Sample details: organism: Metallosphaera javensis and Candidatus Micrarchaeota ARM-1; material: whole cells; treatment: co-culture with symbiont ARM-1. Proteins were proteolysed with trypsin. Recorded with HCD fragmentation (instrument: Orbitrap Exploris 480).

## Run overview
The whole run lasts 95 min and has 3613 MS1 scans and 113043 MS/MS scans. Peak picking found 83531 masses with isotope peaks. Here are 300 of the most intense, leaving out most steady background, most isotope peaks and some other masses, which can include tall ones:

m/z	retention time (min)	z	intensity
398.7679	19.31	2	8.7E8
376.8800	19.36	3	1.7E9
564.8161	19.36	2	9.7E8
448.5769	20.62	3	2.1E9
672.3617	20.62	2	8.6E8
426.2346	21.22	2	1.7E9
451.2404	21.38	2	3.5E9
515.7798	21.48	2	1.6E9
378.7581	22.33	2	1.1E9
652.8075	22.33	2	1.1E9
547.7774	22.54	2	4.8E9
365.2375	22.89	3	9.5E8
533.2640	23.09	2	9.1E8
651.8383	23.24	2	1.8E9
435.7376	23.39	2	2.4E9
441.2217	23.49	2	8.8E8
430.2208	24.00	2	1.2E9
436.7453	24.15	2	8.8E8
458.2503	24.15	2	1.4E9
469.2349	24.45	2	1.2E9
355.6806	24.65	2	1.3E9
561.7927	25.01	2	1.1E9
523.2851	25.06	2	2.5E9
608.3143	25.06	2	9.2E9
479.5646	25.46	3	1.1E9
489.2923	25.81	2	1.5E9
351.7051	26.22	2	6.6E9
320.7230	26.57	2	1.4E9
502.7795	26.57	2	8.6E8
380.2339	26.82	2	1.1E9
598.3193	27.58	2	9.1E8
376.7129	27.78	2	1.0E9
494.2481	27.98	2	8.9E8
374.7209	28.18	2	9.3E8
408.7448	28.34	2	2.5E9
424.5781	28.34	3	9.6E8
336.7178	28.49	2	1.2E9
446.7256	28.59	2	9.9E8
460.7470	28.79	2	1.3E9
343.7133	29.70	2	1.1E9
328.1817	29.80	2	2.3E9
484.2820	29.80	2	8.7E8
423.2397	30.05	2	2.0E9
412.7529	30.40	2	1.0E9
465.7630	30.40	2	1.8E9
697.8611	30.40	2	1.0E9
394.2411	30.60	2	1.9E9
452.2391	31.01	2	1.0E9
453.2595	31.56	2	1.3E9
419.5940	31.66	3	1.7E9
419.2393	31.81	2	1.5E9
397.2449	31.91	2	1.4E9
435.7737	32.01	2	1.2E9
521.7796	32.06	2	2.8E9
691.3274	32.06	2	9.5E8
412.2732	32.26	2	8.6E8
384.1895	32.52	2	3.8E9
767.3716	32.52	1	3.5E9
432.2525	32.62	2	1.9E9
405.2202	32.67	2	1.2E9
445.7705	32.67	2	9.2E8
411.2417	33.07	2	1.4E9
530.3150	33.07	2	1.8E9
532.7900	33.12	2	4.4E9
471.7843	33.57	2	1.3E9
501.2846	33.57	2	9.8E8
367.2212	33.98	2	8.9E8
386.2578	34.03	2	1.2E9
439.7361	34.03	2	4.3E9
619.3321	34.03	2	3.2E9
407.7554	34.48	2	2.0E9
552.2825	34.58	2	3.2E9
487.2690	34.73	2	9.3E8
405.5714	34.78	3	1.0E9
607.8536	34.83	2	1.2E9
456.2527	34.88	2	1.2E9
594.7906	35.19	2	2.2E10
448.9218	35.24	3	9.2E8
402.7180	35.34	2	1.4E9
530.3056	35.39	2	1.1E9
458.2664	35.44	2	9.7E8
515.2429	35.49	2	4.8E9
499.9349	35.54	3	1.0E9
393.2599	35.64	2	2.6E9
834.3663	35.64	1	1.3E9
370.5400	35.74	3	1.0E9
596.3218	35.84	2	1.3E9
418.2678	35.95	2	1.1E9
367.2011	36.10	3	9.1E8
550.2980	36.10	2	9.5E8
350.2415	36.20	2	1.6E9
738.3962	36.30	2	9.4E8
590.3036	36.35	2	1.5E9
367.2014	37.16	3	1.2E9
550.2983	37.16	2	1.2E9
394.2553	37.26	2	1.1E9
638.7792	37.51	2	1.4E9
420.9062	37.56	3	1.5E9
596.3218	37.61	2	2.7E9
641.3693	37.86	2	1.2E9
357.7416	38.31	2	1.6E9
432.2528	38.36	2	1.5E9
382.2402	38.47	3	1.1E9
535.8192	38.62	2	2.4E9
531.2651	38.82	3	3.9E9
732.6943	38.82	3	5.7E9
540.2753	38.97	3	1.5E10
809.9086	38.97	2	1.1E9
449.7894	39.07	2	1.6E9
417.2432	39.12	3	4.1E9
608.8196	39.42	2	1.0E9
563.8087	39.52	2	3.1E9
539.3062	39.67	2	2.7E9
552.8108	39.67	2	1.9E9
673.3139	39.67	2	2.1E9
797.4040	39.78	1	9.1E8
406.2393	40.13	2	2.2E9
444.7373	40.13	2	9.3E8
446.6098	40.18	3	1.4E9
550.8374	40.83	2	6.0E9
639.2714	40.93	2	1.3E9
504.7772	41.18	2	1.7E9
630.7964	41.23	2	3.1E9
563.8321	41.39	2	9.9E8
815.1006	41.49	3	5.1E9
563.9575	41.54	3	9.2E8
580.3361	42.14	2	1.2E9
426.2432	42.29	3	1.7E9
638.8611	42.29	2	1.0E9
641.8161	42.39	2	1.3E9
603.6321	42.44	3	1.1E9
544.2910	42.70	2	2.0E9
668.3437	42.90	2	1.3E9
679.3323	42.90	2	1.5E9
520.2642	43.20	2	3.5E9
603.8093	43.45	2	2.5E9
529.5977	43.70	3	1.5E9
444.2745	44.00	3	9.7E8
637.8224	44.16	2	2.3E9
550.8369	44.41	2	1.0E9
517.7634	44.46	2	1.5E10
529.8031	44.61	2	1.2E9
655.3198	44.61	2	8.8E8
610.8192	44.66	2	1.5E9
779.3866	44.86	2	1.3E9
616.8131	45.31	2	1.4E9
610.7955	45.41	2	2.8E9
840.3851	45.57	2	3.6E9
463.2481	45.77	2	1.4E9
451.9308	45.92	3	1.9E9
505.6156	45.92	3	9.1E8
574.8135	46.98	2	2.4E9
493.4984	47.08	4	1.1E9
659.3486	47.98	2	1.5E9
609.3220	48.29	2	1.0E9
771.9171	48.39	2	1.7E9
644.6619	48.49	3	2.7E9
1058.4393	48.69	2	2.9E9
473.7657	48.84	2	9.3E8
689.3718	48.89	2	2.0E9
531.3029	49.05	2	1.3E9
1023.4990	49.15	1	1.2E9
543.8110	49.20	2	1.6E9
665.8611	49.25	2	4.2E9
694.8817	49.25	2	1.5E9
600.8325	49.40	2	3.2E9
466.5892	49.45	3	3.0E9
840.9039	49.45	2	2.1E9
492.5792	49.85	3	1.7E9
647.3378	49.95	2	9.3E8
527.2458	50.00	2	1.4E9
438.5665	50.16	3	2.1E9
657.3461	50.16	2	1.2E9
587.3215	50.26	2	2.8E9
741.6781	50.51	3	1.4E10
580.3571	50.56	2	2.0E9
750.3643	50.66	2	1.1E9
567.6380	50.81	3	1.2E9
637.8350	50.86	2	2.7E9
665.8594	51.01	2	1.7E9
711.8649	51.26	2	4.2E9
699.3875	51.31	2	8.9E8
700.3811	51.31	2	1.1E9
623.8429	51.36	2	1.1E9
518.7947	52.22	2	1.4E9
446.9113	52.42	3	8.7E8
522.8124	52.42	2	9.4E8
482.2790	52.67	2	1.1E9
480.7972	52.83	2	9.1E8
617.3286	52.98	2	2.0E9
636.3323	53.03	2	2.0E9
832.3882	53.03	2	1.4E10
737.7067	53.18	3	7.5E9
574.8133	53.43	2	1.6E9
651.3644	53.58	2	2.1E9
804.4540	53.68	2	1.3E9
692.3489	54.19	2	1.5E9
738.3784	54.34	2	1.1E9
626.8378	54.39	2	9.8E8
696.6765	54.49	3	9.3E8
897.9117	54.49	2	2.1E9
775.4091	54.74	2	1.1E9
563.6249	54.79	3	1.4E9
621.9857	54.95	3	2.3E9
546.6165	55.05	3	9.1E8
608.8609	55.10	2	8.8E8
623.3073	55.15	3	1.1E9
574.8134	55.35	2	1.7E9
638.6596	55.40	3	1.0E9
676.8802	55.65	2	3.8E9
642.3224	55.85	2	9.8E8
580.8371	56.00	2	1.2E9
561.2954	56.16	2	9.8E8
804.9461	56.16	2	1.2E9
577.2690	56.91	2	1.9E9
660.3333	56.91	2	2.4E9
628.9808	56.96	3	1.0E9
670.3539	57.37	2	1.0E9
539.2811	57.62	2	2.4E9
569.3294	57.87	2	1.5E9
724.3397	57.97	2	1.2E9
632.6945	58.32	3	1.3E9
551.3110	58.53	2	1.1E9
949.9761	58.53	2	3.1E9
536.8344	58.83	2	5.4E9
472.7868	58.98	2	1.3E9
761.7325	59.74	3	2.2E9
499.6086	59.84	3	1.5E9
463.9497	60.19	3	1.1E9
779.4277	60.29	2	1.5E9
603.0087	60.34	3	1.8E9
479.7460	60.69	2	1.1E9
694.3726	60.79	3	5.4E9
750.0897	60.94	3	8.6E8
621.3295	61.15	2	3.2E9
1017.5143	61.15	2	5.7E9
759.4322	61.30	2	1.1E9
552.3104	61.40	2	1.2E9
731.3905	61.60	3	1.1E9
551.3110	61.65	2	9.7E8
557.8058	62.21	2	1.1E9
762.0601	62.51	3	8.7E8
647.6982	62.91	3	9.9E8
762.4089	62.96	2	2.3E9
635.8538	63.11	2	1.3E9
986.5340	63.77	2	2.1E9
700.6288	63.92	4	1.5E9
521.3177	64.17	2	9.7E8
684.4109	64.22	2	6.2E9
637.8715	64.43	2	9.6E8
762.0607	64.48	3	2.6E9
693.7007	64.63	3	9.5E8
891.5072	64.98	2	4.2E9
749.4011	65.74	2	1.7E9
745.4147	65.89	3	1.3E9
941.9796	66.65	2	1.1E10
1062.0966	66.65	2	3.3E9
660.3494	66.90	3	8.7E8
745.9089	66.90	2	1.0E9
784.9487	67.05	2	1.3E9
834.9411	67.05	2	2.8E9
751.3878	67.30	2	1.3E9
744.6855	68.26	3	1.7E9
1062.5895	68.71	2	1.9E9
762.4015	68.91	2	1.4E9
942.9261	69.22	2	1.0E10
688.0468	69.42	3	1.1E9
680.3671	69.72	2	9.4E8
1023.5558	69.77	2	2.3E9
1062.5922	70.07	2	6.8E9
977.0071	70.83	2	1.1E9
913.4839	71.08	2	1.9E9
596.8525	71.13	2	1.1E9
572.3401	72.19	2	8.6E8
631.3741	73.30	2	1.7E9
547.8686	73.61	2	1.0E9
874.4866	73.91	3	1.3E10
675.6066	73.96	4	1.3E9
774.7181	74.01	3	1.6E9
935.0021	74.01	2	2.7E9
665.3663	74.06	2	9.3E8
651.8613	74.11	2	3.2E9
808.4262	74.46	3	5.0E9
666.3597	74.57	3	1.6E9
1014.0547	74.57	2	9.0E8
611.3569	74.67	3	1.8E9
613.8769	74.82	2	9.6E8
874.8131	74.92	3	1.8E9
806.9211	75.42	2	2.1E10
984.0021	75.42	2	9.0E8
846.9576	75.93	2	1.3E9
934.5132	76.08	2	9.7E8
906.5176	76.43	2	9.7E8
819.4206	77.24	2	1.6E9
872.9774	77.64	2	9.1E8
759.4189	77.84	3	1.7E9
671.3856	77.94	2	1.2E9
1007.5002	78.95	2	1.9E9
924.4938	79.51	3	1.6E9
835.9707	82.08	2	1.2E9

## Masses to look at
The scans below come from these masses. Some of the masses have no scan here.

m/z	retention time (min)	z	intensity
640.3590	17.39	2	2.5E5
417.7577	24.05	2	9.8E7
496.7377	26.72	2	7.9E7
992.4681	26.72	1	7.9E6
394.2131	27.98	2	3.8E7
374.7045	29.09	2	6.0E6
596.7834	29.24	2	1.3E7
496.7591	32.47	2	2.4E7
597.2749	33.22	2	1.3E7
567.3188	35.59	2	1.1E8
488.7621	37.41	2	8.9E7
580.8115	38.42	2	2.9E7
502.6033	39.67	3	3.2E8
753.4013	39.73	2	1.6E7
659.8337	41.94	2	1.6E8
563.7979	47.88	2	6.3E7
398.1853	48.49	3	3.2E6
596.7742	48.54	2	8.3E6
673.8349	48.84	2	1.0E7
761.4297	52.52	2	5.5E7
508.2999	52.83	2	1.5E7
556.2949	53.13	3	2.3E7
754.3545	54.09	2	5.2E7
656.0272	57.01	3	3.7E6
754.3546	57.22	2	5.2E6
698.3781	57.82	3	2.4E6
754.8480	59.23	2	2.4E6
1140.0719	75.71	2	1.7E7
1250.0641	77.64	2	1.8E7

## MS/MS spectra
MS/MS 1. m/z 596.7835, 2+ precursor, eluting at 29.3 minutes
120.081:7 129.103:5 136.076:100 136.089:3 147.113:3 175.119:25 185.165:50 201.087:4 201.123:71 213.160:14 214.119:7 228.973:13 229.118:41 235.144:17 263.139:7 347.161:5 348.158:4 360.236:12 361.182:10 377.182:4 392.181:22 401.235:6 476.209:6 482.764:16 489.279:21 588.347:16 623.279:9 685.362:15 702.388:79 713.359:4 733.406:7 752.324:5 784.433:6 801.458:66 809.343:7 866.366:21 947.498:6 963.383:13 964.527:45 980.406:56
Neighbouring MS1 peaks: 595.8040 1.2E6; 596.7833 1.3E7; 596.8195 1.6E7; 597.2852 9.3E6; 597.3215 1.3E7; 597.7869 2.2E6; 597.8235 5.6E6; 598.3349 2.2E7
Candidates:
1. VINGGEFDADR (99%)
Identified fragments:
* 980.406 = y9
* 185.165 = a2
* 175.119 = y1
* 866.366 = y8
* 213.160 = b2
* 963.383 = y9-NH3
* 361.182 = y3
* 623.279 = y5
* 809.343 = y7
* 120.081 = F immonium
* 476.209 = y4
* 752.324 = y6

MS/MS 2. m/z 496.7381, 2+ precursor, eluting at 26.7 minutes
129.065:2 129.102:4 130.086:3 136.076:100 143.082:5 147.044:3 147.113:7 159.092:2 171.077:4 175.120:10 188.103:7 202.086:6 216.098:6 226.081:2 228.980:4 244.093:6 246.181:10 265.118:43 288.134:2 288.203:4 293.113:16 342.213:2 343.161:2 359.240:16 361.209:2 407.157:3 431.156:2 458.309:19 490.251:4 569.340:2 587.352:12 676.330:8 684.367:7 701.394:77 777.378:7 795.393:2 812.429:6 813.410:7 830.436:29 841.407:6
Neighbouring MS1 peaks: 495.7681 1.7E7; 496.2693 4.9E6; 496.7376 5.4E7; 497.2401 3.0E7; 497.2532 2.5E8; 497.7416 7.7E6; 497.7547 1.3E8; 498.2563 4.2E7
Candidates:
1. NTTWEDVK (90%)
Identified fragments:
* 246.181 = y2
* 676.330 = y5
* 777.378 = y6
* 188.103 = a2
* 147.113 = y1
* 216.098 = b2
* 490.251 = y4
* 129.102 = y1-H2O
* 130.086 = y1-NH3
* 361.209 = y3
* 159.092 = W immonium

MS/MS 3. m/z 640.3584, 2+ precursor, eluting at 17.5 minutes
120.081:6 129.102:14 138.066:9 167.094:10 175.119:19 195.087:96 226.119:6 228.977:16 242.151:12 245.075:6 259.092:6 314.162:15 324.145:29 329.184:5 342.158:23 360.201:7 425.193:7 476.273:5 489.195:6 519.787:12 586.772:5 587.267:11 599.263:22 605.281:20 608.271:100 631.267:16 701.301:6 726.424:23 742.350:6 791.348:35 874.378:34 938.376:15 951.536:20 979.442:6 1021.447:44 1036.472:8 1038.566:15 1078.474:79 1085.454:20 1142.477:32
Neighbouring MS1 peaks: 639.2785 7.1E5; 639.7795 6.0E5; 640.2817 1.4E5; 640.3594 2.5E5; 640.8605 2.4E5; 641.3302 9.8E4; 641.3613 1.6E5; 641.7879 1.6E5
Candidates:
1. LQSPQPTKQPR (90%)
Identified fragments:
* 726.424 = y6
* 951.536 = y8
* 175.119 = y1
* 1038.566 = y9
* 242.151 = b2
* 519.787 = y9 2+
* 476.273 = y8 2+
* 329.184 = b3

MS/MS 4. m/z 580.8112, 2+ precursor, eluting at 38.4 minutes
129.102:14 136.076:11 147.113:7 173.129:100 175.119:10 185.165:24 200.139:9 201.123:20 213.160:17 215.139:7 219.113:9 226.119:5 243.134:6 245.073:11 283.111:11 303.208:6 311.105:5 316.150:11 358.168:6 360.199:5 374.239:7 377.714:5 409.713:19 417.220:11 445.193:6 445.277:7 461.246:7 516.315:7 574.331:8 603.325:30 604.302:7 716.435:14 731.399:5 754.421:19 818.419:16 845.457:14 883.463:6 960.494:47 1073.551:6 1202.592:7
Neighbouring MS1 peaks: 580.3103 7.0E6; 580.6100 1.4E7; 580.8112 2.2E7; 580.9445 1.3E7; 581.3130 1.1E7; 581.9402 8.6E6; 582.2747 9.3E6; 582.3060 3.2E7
Candidates:
1. SIDEISAAAGVK (99%)
Identified fragments:
* 173.129 = a2
* 960.494 = y10
* 201.123 = b2
* 129.102 = y1-H2O
* 716.435 = y8
* 316.150 = b3
* 374.239 = y4
* 445.277 = y5
* 215.139 = int EI-CO
* 516.315 = y6
* 147.113 = y1
* 445.193 = b4
* 243.134 = int EI

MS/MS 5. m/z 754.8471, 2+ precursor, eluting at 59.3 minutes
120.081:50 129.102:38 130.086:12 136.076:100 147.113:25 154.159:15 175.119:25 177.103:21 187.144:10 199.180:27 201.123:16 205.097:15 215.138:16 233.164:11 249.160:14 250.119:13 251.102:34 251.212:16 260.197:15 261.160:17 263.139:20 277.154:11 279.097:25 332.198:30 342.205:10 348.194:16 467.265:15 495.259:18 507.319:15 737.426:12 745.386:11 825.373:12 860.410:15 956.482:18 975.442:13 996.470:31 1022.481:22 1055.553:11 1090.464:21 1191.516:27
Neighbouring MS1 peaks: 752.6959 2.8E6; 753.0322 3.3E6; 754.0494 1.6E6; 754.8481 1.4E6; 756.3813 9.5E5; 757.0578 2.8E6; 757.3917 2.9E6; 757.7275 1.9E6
Candidates:
1. GFLTDDN(deam)DNDIIR (95%)
Identified fragments:
* 120.081 = F immonium
* 1191.516 = y10
* 175.119 = y1
* 177.103 = a2
* 1090.464 = y9
* 860.410 = y7
* 205.097 = b2
* 975.442 = y8
* 745.386 = y6
* 342.205 = int DII

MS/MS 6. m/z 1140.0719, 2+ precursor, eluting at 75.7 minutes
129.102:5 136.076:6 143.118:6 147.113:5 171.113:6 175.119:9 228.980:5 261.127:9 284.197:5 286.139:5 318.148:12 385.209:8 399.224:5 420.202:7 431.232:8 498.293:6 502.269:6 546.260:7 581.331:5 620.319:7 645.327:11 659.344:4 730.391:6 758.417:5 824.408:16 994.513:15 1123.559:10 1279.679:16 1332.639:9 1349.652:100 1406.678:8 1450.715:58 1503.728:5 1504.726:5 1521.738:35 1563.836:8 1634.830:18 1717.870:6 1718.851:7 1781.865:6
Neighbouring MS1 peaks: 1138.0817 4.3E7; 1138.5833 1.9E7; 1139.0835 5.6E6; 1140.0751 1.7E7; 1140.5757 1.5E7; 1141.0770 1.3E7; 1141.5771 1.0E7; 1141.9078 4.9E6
Candidates:
1. GILSSTGMTLDN(deam)VTMSFVYLK picked at isotope +1 (40%)
2. GILSSTGMTLDNVTMSFVYLK picked at isotope +2 (10%)
A deamidated peptide is hard to tell from a heavier isotope of the unmodified one.
Identified fragments for the leading candidate:
* 136.076 = Y immonium
* 143.118 = a2
* 171.113 = b2
* 147.113 = y1
* 1504.726 = b15-H2O
* 284.197 = b3
* 129.102 = y1-H2O

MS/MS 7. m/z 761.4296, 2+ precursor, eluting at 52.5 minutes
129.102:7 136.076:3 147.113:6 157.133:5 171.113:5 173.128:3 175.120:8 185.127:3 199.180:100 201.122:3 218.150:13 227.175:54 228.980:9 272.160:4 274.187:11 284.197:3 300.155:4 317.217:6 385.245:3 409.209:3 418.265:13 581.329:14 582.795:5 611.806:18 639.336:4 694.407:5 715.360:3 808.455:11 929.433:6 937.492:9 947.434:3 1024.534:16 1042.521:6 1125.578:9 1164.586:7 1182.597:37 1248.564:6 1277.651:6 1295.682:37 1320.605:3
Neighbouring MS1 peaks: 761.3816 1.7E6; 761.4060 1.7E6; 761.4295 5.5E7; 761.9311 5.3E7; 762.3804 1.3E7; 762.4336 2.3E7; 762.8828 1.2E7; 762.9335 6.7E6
Candidates:
1. IILGTSENLYTVAK (99%)
Identified fragments:
* 199.180 = a2
* 227.175 = b2
* 1182.597 = y11
* 1295.682 = y12
* 1024.534 = y9
* 581.329 = y5
* 218.150 = y2
* 418.265 = y4
* 808.455 = y7
* 1125.578 = y10
* 937.492 = y8
* 129.102 = y1-H2O
* 1164.586 = y11-H2O
* 317.217 = y3
* 147.113 = y1
* 694.407 = y6
* 582.795 = y11-H2O 2+
* 171.113 = int LG
* 639.336 = y12-H2O 2+
* 272.160 = int LGT
* 284.197 = int ILG
* 136.076 = Y immonium
* 201.122 = y2-NH3
* 385.245 = int ILGT

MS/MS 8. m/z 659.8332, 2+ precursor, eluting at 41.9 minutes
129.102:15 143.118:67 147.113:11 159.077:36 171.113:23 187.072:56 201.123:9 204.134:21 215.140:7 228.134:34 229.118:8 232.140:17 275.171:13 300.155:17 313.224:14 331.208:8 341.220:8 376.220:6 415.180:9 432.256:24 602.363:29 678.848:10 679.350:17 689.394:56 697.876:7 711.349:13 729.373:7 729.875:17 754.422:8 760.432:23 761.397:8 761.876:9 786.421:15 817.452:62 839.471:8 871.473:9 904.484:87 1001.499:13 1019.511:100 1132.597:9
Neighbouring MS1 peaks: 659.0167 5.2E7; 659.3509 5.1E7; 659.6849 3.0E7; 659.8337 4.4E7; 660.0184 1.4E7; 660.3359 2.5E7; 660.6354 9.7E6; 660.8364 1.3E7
Candidates:
1. DALDSGASGITVGR (99%)
Identified fragments:
* 1019.511 = y11
* 904.484 = y10
* 143.118 = int GI-CO
* 817.452 = y9
* 187.072 = b2
* 689.394 = y7
* 159.077 = a2
* 602.363 = y6
* 432.256 = y4
* 171.113 = int GI
* 760.432 = y8
* 232.140 = y2
* 300.155 = b3
* 1001.499 = y11-H2O
* 415.180 = b4
* 201.123 = int TV
* 1132.597 = y12
* 331.208 = y3
* 229.118 = int LD
* 215.140 = int IT

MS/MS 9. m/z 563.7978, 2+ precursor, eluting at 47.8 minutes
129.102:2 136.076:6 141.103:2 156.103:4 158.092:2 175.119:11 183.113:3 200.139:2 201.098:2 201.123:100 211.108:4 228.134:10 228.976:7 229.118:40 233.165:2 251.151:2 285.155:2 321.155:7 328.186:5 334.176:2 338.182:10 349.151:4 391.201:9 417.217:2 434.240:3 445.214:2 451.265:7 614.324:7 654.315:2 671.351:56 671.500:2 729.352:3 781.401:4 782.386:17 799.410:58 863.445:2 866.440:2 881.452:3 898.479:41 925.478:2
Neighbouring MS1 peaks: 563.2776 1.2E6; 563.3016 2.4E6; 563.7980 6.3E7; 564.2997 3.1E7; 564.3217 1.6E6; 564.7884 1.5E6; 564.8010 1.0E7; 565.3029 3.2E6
Candidates:
1. DIVQGYIYR (99%)
Identified fragments:
* 201.123 = a2
* 799.410 = y6
* 671.351 = y5
* 898.479 = y7
* 229.118 = b2
* 782.386 = y6-NH3
* 175.119 = y1
* 338.182 = y2
* 228.134 = int VQ
* 614.324 = y4
* 451.265 = y3
* 321.155 = y2-NH3
* 136.076 = Y immonium
* 328.186 = b3
* 211.108 = b2-H2O
* 349.151 = int QGY
* 881.452 = y7-NH3
* 434.240 = y3-NH3
* 200.139 = int VQ-CO
* 334.176 = int GYI
* 285.155 = int VQG
* 158.092 = y1-NH3

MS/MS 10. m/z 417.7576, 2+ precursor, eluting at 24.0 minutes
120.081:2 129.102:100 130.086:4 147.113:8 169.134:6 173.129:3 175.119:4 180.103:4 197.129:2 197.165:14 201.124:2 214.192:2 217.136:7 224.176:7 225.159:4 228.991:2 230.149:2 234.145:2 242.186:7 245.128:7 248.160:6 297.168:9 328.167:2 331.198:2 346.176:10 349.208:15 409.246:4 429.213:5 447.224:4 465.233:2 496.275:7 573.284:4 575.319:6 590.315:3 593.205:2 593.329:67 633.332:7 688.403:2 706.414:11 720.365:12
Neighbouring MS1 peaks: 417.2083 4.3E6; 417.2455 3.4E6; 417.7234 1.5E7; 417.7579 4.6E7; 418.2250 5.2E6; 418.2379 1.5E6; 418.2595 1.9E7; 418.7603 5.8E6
Candidates:
1. KLPFTTK (98%)
Identified fragments:
* 129.102 = y1-H2O
* 593.329 = y5
* 349.208 = y3
* 706.414 = y6
* 346.176 = int PFT
* 297.168 = y5 2+
* 147.113 = y1
* 245.128 = int PF
* 217.136 = int PF-CO
* 242.186 = b2
* 224.176 = b2-H2O
* 496.275 = y4
* 575.319 = y5-H2O
* 248.160 = y2
* 447.224 = int PFTT
* 130.086 = y1-NH3
* 225.159 = b2-NH3
* 409.246 = precursor-NH3 2+
* 120.081 = F immonium
* 214.192 = a2
* 328.167 = int PFT-H2O
* 230.149 = y2-H2O
* 688.403 = b6
* 331.198 = y3-H2O

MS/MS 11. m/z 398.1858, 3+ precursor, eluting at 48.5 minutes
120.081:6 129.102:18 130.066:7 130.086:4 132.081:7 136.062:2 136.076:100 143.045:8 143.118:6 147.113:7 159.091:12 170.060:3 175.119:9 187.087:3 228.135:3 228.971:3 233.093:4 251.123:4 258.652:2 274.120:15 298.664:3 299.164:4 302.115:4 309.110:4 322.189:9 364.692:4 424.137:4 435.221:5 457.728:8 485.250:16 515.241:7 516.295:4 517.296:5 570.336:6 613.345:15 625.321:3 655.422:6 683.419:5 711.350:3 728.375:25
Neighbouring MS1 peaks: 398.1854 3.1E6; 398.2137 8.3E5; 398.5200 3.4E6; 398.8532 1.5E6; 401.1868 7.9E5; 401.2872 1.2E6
Candidates:
1. YDWDKYFR (99%)
Identified fragments:
* 136.076 = Y immonium
* 728.375 = y5
* 485.250 = y3
* 274.120 = int DW-CO
* 613.345 = y4
* 159.091 = W immonium
* 175.119 = y1
* 322.189 = y2
* 457.728 = y6 2+
* 515.241 = y7 2+
* 120.081 = F immonium
* 364.692 = y5 2+
* 302.115 = int DW
* 298.664 = y4-NH3 2+
* 711.350 = y5-NH3

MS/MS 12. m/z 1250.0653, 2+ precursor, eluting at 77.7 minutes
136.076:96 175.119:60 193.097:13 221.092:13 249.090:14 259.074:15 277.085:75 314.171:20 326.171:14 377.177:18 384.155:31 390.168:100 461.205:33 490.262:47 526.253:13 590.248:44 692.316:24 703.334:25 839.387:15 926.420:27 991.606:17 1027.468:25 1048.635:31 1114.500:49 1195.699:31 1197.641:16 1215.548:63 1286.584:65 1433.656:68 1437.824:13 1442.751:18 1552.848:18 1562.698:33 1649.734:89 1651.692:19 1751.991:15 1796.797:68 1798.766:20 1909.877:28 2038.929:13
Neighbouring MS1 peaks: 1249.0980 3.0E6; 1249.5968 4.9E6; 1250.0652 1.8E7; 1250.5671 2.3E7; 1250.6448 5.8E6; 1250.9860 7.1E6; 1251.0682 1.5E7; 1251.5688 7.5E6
Candidates: none found

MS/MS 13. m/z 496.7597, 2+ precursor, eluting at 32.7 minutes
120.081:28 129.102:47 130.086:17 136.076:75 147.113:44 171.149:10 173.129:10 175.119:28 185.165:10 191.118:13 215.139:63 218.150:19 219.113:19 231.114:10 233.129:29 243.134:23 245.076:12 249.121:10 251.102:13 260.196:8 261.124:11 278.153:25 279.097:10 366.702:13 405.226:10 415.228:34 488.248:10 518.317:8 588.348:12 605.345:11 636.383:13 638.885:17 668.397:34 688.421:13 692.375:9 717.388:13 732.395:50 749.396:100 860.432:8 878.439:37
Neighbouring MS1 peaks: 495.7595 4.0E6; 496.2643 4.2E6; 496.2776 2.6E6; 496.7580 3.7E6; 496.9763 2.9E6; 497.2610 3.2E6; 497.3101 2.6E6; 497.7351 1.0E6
Candidates:
1. YPPEVM(ox)LK (99%)
Identified fragments:
* 136.076 = Y immonium
* 732.395 = y6
* 129.102 = y1-H2O
* 147.113 = y1
* 415.228 = y7 2+
* 668.397 = y6-CH4SO
* 233.129 = a2
* 130.086 = y1-NH3
* 366.702 = y6 2+
* 261.124 = b2
* 488.248 = precursor-NH3 2+
* 260.196 = y2

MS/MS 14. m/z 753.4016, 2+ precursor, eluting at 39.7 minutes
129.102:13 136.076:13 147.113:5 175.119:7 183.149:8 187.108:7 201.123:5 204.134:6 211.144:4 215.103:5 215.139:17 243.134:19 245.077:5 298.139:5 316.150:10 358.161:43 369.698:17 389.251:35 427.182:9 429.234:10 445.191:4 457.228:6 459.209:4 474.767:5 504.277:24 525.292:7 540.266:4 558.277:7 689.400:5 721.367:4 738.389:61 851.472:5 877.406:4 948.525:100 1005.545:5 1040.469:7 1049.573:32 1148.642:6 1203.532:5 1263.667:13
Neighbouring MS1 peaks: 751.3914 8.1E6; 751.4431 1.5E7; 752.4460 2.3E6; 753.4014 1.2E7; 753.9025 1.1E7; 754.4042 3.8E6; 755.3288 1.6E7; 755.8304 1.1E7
Candidates:
1. IEDVTPIPHDTIR (99%)
Identified fragments:
* 948.525 = y8
* 738.389 = y6
* 358.161 = b3
* 389.251 = y3
* 1049.573 = y9
* 504.277 = y4
* 243.134 = b2
* 215.139 = a2
* 369.698 = y6 2+
* 1263.667 = y11
* 316.150 = int DVT
* 429.234 = a4
* 183.149 = int PI-CO
* 187.108 = int DV-CO
* 175.119 = y1
* 558.277 = b5
* 525.292 = y9 2+
* 457.228 = b4
* 1148.642 = y10
* 851.472 = y7
* 298.139 = int DVT-H2O
* 474.767 = y8 2+
* 245.077 = int ED
* 201.123 = int VT
* 215.103 = int DV
* 445.191 = int EDVT
* 211.144 = int PI
* 721.367 = y6-NH3
* 540.266 = b5-H2O

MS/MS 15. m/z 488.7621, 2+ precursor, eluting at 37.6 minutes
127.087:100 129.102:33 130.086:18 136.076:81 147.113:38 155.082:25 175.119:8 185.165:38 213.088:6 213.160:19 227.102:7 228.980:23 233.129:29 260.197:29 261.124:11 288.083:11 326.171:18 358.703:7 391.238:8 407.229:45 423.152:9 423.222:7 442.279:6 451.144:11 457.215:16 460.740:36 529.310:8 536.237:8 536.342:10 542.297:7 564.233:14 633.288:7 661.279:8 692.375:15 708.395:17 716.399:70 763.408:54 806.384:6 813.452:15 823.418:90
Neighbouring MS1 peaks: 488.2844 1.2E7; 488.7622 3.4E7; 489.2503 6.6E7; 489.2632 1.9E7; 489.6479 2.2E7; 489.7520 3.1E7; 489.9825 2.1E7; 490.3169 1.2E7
Compared with scan 13, this peptide measures about 16.00 Da lighter. Recurring here: scan 13's b2, y1 and y2. Moved by the same mass, divided by the ion's charge: that scan's y6 to 716.399, y6 2+ to 358.703, y7 2+ to 407.229.
Candidates:
1. YPPEVMLK (95%)
Identified fragments:
* 136.076 = Y immonium
* 716.399 = y6
* 407.229 = y7 2+
* 147.113 = y1
* 129.102 = y1-H2O
* 233.129 = a2
* 260.197 = y2
* 130.086 = y1-NH3
* 326.171 = int PEV
* 813.452 = y7
* 261.124 = b2
* 391.238 = y3
* 423.222 = int PPEV
* 358.703 = y6 2+

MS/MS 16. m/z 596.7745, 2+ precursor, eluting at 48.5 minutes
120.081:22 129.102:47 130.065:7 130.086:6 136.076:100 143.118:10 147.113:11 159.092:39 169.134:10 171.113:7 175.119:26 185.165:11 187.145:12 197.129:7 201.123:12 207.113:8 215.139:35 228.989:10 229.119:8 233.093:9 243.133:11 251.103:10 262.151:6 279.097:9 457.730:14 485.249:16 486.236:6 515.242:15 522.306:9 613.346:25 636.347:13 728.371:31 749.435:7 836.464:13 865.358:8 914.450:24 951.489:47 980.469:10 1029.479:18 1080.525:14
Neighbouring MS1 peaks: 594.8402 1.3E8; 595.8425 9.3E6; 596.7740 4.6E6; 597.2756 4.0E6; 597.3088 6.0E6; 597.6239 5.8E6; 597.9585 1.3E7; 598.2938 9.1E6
The same neutral mass as scan 11, at another charge and at about the same time. Recurring here: that scan's y1, y3, y4, y5, y6 2+ and y7 2+.
Candidates:
1. YDWDKYFR (99%)
Identified fragments:
* 136.076 = Y immonium
* 159.092 = W immonium
* 728.371 = y5
* 175.119 = y1
* 613.346 = y4
* 914.450 = y6
* 120.081 = F immonium
* 1029.479 = y7
* 485.249 = y3
* 515.242 = y7 2+
* 457.730 = y6 2+
* 251.103 = a2
* 279.097 = b2

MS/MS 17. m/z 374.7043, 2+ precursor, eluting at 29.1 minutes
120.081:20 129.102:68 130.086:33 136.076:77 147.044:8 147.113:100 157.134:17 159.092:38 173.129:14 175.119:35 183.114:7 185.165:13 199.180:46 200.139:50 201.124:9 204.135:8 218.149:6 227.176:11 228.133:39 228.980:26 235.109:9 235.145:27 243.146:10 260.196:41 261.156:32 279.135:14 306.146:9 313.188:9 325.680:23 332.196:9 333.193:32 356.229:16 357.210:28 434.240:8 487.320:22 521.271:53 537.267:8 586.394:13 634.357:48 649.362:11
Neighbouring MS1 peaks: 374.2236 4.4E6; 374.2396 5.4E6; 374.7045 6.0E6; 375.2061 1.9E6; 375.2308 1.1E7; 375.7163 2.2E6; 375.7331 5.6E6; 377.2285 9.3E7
Candidates: no reliable match

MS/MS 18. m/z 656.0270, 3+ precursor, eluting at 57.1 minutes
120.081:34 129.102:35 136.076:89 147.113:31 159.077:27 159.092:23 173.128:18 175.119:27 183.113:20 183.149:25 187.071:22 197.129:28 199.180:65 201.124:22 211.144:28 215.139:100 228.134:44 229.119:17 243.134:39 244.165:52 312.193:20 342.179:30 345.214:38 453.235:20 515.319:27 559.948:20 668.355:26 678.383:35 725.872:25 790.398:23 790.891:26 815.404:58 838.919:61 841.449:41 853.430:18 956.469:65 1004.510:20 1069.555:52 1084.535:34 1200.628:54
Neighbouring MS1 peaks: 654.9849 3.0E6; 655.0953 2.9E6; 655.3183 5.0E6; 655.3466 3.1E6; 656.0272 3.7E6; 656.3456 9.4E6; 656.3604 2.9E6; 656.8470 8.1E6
Candidates:
1. LNNLPLTPVETLE(me)AHYK (20%)
2. LNNLPLTPVE(me)TLEAHYK (20%)
Too few site-determining ions to place the modification firmly.
Identified fragments for the leading candidate:
* 136.076 = Y immonium
* 1200.628 = y10
* 228.134 = b2
* 129.102 = y1-H2O
* 147.113 = y1
* 342.179 = b3
* 1004.510 = y8

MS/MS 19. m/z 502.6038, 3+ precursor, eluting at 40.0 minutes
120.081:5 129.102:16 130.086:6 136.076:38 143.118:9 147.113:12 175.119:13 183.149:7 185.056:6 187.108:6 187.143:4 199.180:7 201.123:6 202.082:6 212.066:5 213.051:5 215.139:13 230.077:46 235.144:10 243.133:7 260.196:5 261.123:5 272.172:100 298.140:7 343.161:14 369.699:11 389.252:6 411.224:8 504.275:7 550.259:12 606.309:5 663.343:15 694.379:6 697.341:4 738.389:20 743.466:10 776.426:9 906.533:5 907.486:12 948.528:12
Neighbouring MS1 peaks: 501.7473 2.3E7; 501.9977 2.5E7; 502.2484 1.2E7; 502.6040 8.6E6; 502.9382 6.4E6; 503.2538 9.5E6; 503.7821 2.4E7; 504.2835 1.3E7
Same neutral mass as scan 14, at another charge and at about the same time. The peaks in common include scan 14's b2, y1, y3, y4, y6, y6 2+ and y8.
Candidates:
1. IEDVTPIPHDTIR (99%)
Identified fragments:
* 738.389 = y6
* 175.119 = y1
* 215.139 = a2
* 948.528 = y8
* 369.699 = y6 2+
* 243.133 = b2
* 504.275 = y4
* 389.252 = y3

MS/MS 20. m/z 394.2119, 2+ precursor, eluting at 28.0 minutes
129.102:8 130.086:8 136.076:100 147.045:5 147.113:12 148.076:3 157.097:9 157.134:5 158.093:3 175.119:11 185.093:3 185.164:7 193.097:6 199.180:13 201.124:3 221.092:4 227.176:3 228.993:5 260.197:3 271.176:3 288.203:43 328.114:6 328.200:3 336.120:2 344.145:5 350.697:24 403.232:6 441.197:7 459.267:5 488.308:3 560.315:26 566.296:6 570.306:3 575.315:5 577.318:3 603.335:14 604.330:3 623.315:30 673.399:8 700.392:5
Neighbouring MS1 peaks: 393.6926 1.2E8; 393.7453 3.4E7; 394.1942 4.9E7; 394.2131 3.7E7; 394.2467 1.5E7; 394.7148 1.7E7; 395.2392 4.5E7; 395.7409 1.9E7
Candidates:
1. SPDDLIK (99%)
Identified fragments:
* 350.697 = y6 2+
* 603.335 = y5
* 147.113 = y1
* 157.097 = a2
* 130.086 = y1-NH3
* 129.102 = y1-H2O
* 441.197 = int PDDL
* 328.114 = int PDD
* 344.145 = int DDL
* 700.392 = y6
* 260.197 = y2
* 185.093 = b2
* 488.308 = y4

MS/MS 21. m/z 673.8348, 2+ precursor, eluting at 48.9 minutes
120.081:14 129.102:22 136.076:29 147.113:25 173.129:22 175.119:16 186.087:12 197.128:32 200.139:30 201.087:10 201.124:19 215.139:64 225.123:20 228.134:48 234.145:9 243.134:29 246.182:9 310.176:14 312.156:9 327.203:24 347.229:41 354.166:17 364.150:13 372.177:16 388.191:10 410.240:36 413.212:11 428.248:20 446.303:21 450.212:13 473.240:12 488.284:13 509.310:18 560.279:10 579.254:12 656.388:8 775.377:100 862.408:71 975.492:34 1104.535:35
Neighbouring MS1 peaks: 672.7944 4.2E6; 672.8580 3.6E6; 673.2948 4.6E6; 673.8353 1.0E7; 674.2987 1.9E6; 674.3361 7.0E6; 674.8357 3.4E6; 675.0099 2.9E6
Candidates:
1. EIELSPVEMGSR (99%)
Identified fragments:
* 775.377 = y7
* 862.408 = y8
* 215.139 = a2
* 1104.535 = y10
* 975.492 = y9
* 197.128 = int PV
* 243.134 = b2
* 173.129 = int LS-CO
* 225.123 = b2-H2O
* 201.124 = int LS
* 354.166 = b3-H2O
* 175.119 = y1
* 372.177 = b3
* 450.212 = y4
* 579.254 = y5
* 388.191 = y7 2+

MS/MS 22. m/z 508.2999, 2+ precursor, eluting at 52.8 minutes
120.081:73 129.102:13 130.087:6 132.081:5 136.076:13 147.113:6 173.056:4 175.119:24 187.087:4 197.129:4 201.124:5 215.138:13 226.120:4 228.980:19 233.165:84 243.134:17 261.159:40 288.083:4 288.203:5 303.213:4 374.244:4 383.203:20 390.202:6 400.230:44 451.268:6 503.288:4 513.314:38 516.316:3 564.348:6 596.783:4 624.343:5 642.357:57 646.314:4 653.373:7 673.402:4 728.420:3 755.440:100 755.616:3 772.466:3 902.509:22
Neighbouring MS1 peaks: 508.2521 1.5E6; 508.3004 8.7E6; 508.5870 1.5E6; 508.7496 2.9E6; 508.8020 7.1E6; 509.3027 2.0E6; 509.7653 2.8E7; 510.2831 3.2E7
Candidates:
1. IFLEIPQR (99%)
Identified fragments:
* 755.440 = y6
* 233.165 = a2
* 120.081 = F immonium
* 642.357 = y5
* 400.230 = y3
* 261.159 = b2
* 513.314 = y4
* 175.119 = y1
* 902.509 = y7
* 383.203 = y3-NH3
* 243.134 = int LE
* 215.138 = int LE-CO
* 390.202 = int FLE
* 624.343 = y5-H2O
* 374.244 = b3
* 503.288 = b4
* 226.120 = int PQ

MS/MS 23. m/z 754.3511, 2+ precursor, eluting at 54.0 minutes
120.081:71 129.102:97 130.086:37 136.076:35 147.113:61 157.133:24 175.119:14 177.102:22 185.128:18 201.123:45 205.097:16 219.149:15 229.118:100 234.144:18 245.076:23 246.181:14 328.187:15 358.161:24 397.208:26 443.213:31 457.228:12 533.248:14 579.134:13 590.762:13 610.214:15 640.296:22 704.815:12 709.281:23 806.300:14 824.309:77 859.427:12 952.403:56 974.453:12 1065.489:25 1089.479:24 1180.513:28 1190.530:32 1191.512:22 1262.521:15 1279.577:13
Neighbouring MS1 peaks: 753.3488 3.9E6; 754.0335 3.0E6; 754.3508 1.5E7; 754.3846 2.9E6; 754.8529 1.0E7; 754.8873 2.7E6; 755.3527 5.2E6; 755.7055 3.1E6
Compared with scan 5, the neutral mass is about 0.99 Da lighter. Shared peaks include that scan's b2 and y1. Shifted by that mass: that scan's y7 to 859.427, y8 to 974.453, y9 to 1089.479, y10 to 1190.530.
Candidates:
1. GFLTDDNDNDIIR (99%)
Identified fragments:
* 120.081 = F immonium
* 1190.530 = y10
* 1089.479 = y9
* 177.102 = a2
* 205.097 = b2
* 175.119 = y1
* 974.453 = y8
* 859.427 = y7

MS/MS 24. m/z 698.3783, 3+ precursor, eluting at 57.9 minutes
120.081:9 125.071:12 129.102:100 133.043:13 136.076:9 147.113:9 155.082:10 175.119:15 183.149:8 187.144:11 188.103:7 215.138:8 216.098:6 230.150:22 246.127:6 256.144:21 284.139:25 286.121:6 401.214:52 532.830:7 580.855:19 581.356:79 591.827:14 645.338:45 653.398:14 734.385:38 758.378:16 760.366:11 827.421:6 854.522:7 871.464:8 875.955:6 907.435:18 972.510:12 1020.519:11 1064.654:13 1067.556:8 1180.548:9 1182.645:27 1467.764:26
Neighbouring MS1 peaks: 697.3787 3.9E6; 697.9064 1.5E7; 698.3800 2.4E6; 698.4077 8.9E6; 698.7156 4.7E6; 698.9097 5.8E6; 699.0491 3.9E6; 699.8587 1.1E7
Candidates:
1. ITKPWPGMPLTINKDPER (99%)
Identified fragments:
* 401.214 = y3
* 734.385 = y13 2+
* 1182.645 = y10
* 1467.764 = y13
* 758.378 = y6
* 175.119 = y1
* 591.827 = y10 2+
* 972.510 = y8
* 187.144 = a2
* 871.464 = y7
* 215.138 = b2
* 286.121 = int PGM
* 827.421 = y14 2+
* 875.955 = y15 2+

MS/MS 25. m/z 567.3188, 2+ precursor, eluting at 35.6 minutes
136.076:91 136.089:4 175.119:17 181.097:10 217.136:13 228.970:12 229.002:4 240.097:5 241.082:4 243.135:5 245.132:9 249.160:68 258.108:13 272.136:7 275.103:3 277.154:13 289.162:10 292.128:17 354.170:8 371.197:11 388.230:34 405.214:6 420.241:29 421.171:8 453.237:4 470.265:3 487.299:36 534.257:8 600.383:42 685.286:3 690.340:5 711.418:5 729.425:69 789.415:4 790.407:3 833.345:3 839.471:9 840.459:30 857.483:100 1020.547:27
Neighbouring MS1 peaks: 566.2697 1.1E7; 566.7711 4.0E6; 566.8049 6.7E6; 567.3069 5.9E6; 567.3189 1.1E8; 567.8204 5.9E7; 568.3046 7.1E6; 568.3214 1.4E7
Candidates: no reliable match

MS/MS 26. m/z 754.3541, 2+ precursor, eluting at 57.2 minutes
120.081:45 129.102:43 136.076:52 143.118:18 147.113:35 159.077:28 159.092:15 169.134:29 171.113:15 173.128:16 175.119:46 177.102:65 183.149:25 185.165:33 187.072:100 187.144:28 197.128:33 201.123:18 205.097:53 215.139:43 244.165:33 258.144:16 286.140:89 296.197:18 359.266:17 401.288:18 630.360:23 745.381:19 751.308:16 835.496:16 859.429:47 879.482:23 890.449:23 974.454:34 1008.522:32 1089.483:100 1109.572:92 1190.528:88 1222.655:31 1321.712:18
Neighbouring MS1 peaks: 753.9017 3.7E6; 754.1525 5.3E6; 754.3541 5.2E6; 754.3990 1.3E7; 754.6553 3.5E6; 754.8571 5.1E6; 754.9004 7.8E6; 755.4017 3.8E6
Same precursor as scan 23, but 3 min later. Shared peaks include scan 23's b2, y1, y7, y8, y9 and y10.
Candidates:
1. GFLTDDNDNDIIR (99%)
Identified fragments:
* 1089.483 = y9
* 1190.528 = y10
* 177.102 = a2
* 205.097 = b2
* 859.429 = y7
* 175.119 = y1
* 120.081 = F immonium
* 974.454 = y8
* 630.360 = y5
* 745.381 = y6
* 401.288 = y3

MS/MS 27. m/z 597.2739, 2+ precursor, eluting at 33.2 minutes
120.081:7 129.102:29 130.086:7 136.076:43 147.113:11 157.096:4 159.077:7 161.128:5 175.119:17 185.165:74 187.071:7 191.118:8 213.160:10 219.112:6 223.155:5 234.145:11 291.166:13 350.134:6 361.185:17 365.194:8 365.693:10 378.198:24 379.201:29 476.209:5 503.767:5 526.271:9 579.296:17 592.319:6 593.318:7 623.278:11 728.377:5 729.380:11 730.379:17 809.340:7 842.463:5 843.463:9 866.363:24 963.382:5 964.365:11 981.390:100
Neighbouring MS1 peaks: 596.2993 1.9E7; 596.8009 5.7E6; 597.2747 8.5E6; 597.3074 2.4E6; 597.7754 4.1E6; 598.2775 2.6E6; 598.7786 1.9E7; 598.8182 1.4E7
Relative to scan 1, the neutral mass is about 0.98 Da heavier. The peaks in common include that scan's b2, y1, y3, y4, y5, y7 and y8. Shifted by that mass: scan 1's y9 to 981.390.
Candidates:
1. VIN(deam)GGEFDADR (99%)
Identified fragments:
* 981.390 = y9
* 185.165 = a2
* 866.363 = y8
* 175.119 = y1
* 361.185 = y3
* 623.278 = y5
* 964.365 = y9-NH3
* 213.160 = b2
* 120.081 = F immonium
* 809.340 = y7
* 187.071 = int GE
* 159.077 = int GE-CO
* 963.382 = y9-H2O
* 476.209 = y4

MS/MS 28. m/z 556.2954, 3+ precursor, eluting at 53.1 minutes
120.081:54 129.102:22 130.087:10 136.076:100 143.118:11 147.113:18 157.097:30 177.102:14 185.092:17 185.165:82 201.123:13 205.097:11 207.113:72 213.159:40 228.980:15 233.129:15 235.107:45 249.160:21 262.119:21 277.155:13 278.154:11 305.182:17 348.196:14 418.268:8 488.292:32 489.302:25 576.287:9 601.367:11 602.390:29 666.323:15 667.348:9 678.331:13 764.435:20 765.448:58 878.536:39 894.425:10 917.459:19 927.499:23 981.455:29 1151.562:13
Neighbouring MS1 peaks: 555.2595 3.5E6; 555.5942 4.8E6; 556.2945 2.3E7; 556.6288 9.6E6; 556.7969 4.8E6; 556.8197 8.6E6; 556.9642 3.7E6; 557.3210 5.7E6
Candidates:
1. LVVGFGLSDIEDM(ox)KK (99%)
Identified fragments:
* 185.165 = a2
* 120.081 = F immonium
* 213.159 = b2
* 981.455 = y8
* 129.102 = y1-H2O
* 262.119 = int GFG
* 917.459 = y8-CH4SO
* 147.113 = y1
* 1151.562 = y10
* 678.331 = y12 2+
* 894.425 = y7
* 130.087 = y1-NH3
* 576.287 = y10 2+

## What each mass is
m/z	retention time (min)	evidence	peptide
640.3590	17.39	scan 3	LQSPQPTKQPR
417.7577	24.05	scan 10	KLPFTTK
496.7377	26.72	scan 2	NTTWEDVK
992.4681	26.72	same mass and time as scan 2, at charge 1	NTTWEDVK
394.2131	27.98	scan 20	SPDDLIK
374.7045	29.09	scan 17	no label
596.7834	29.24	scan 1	VINGGEFDADR
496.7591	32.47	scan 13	YPPEVM(ox)LK
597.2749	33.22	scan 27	VIN(deam)GGEFDADR
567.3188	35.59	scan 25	no label
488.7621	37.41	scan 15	YPPEVMLK
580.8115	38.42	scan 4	SIDEISAAAGVK
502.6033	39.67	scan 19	IEDVTPIPHDTIR
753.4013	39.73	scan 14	IEDVTPIPHDTIR
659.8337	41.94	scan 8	DALDSGASGITVGR
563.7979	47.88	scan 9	DIVQGYIYR
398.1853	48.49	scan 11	YDWDKYFR
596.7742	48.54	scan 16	YDWDKYFR
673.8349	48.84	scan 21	EIELSPVEMGSR
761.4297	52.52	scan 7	IILGTSENLYTVAK
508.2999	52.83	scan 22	IFLEIPQR
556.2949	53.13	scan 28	LVVGFGLSDIEDM(ox)KK
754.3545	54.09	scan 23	GFLTDDNDNDIIR
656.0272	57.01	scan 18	LNNLPLTPVETLE(me)AHYK (only a guess)
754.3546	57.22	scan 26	GFLTDDNDNDIIR
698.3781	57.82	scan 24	ITKPWPGMPLTINKDPER
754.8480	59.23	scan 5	GFLTDDN(deam)DNDIIR
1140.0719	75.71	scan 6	GILSSTGMTLDN(deam)VTMSFVYLK picked at isotope +1 (only a guess)
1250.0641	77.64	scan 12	no label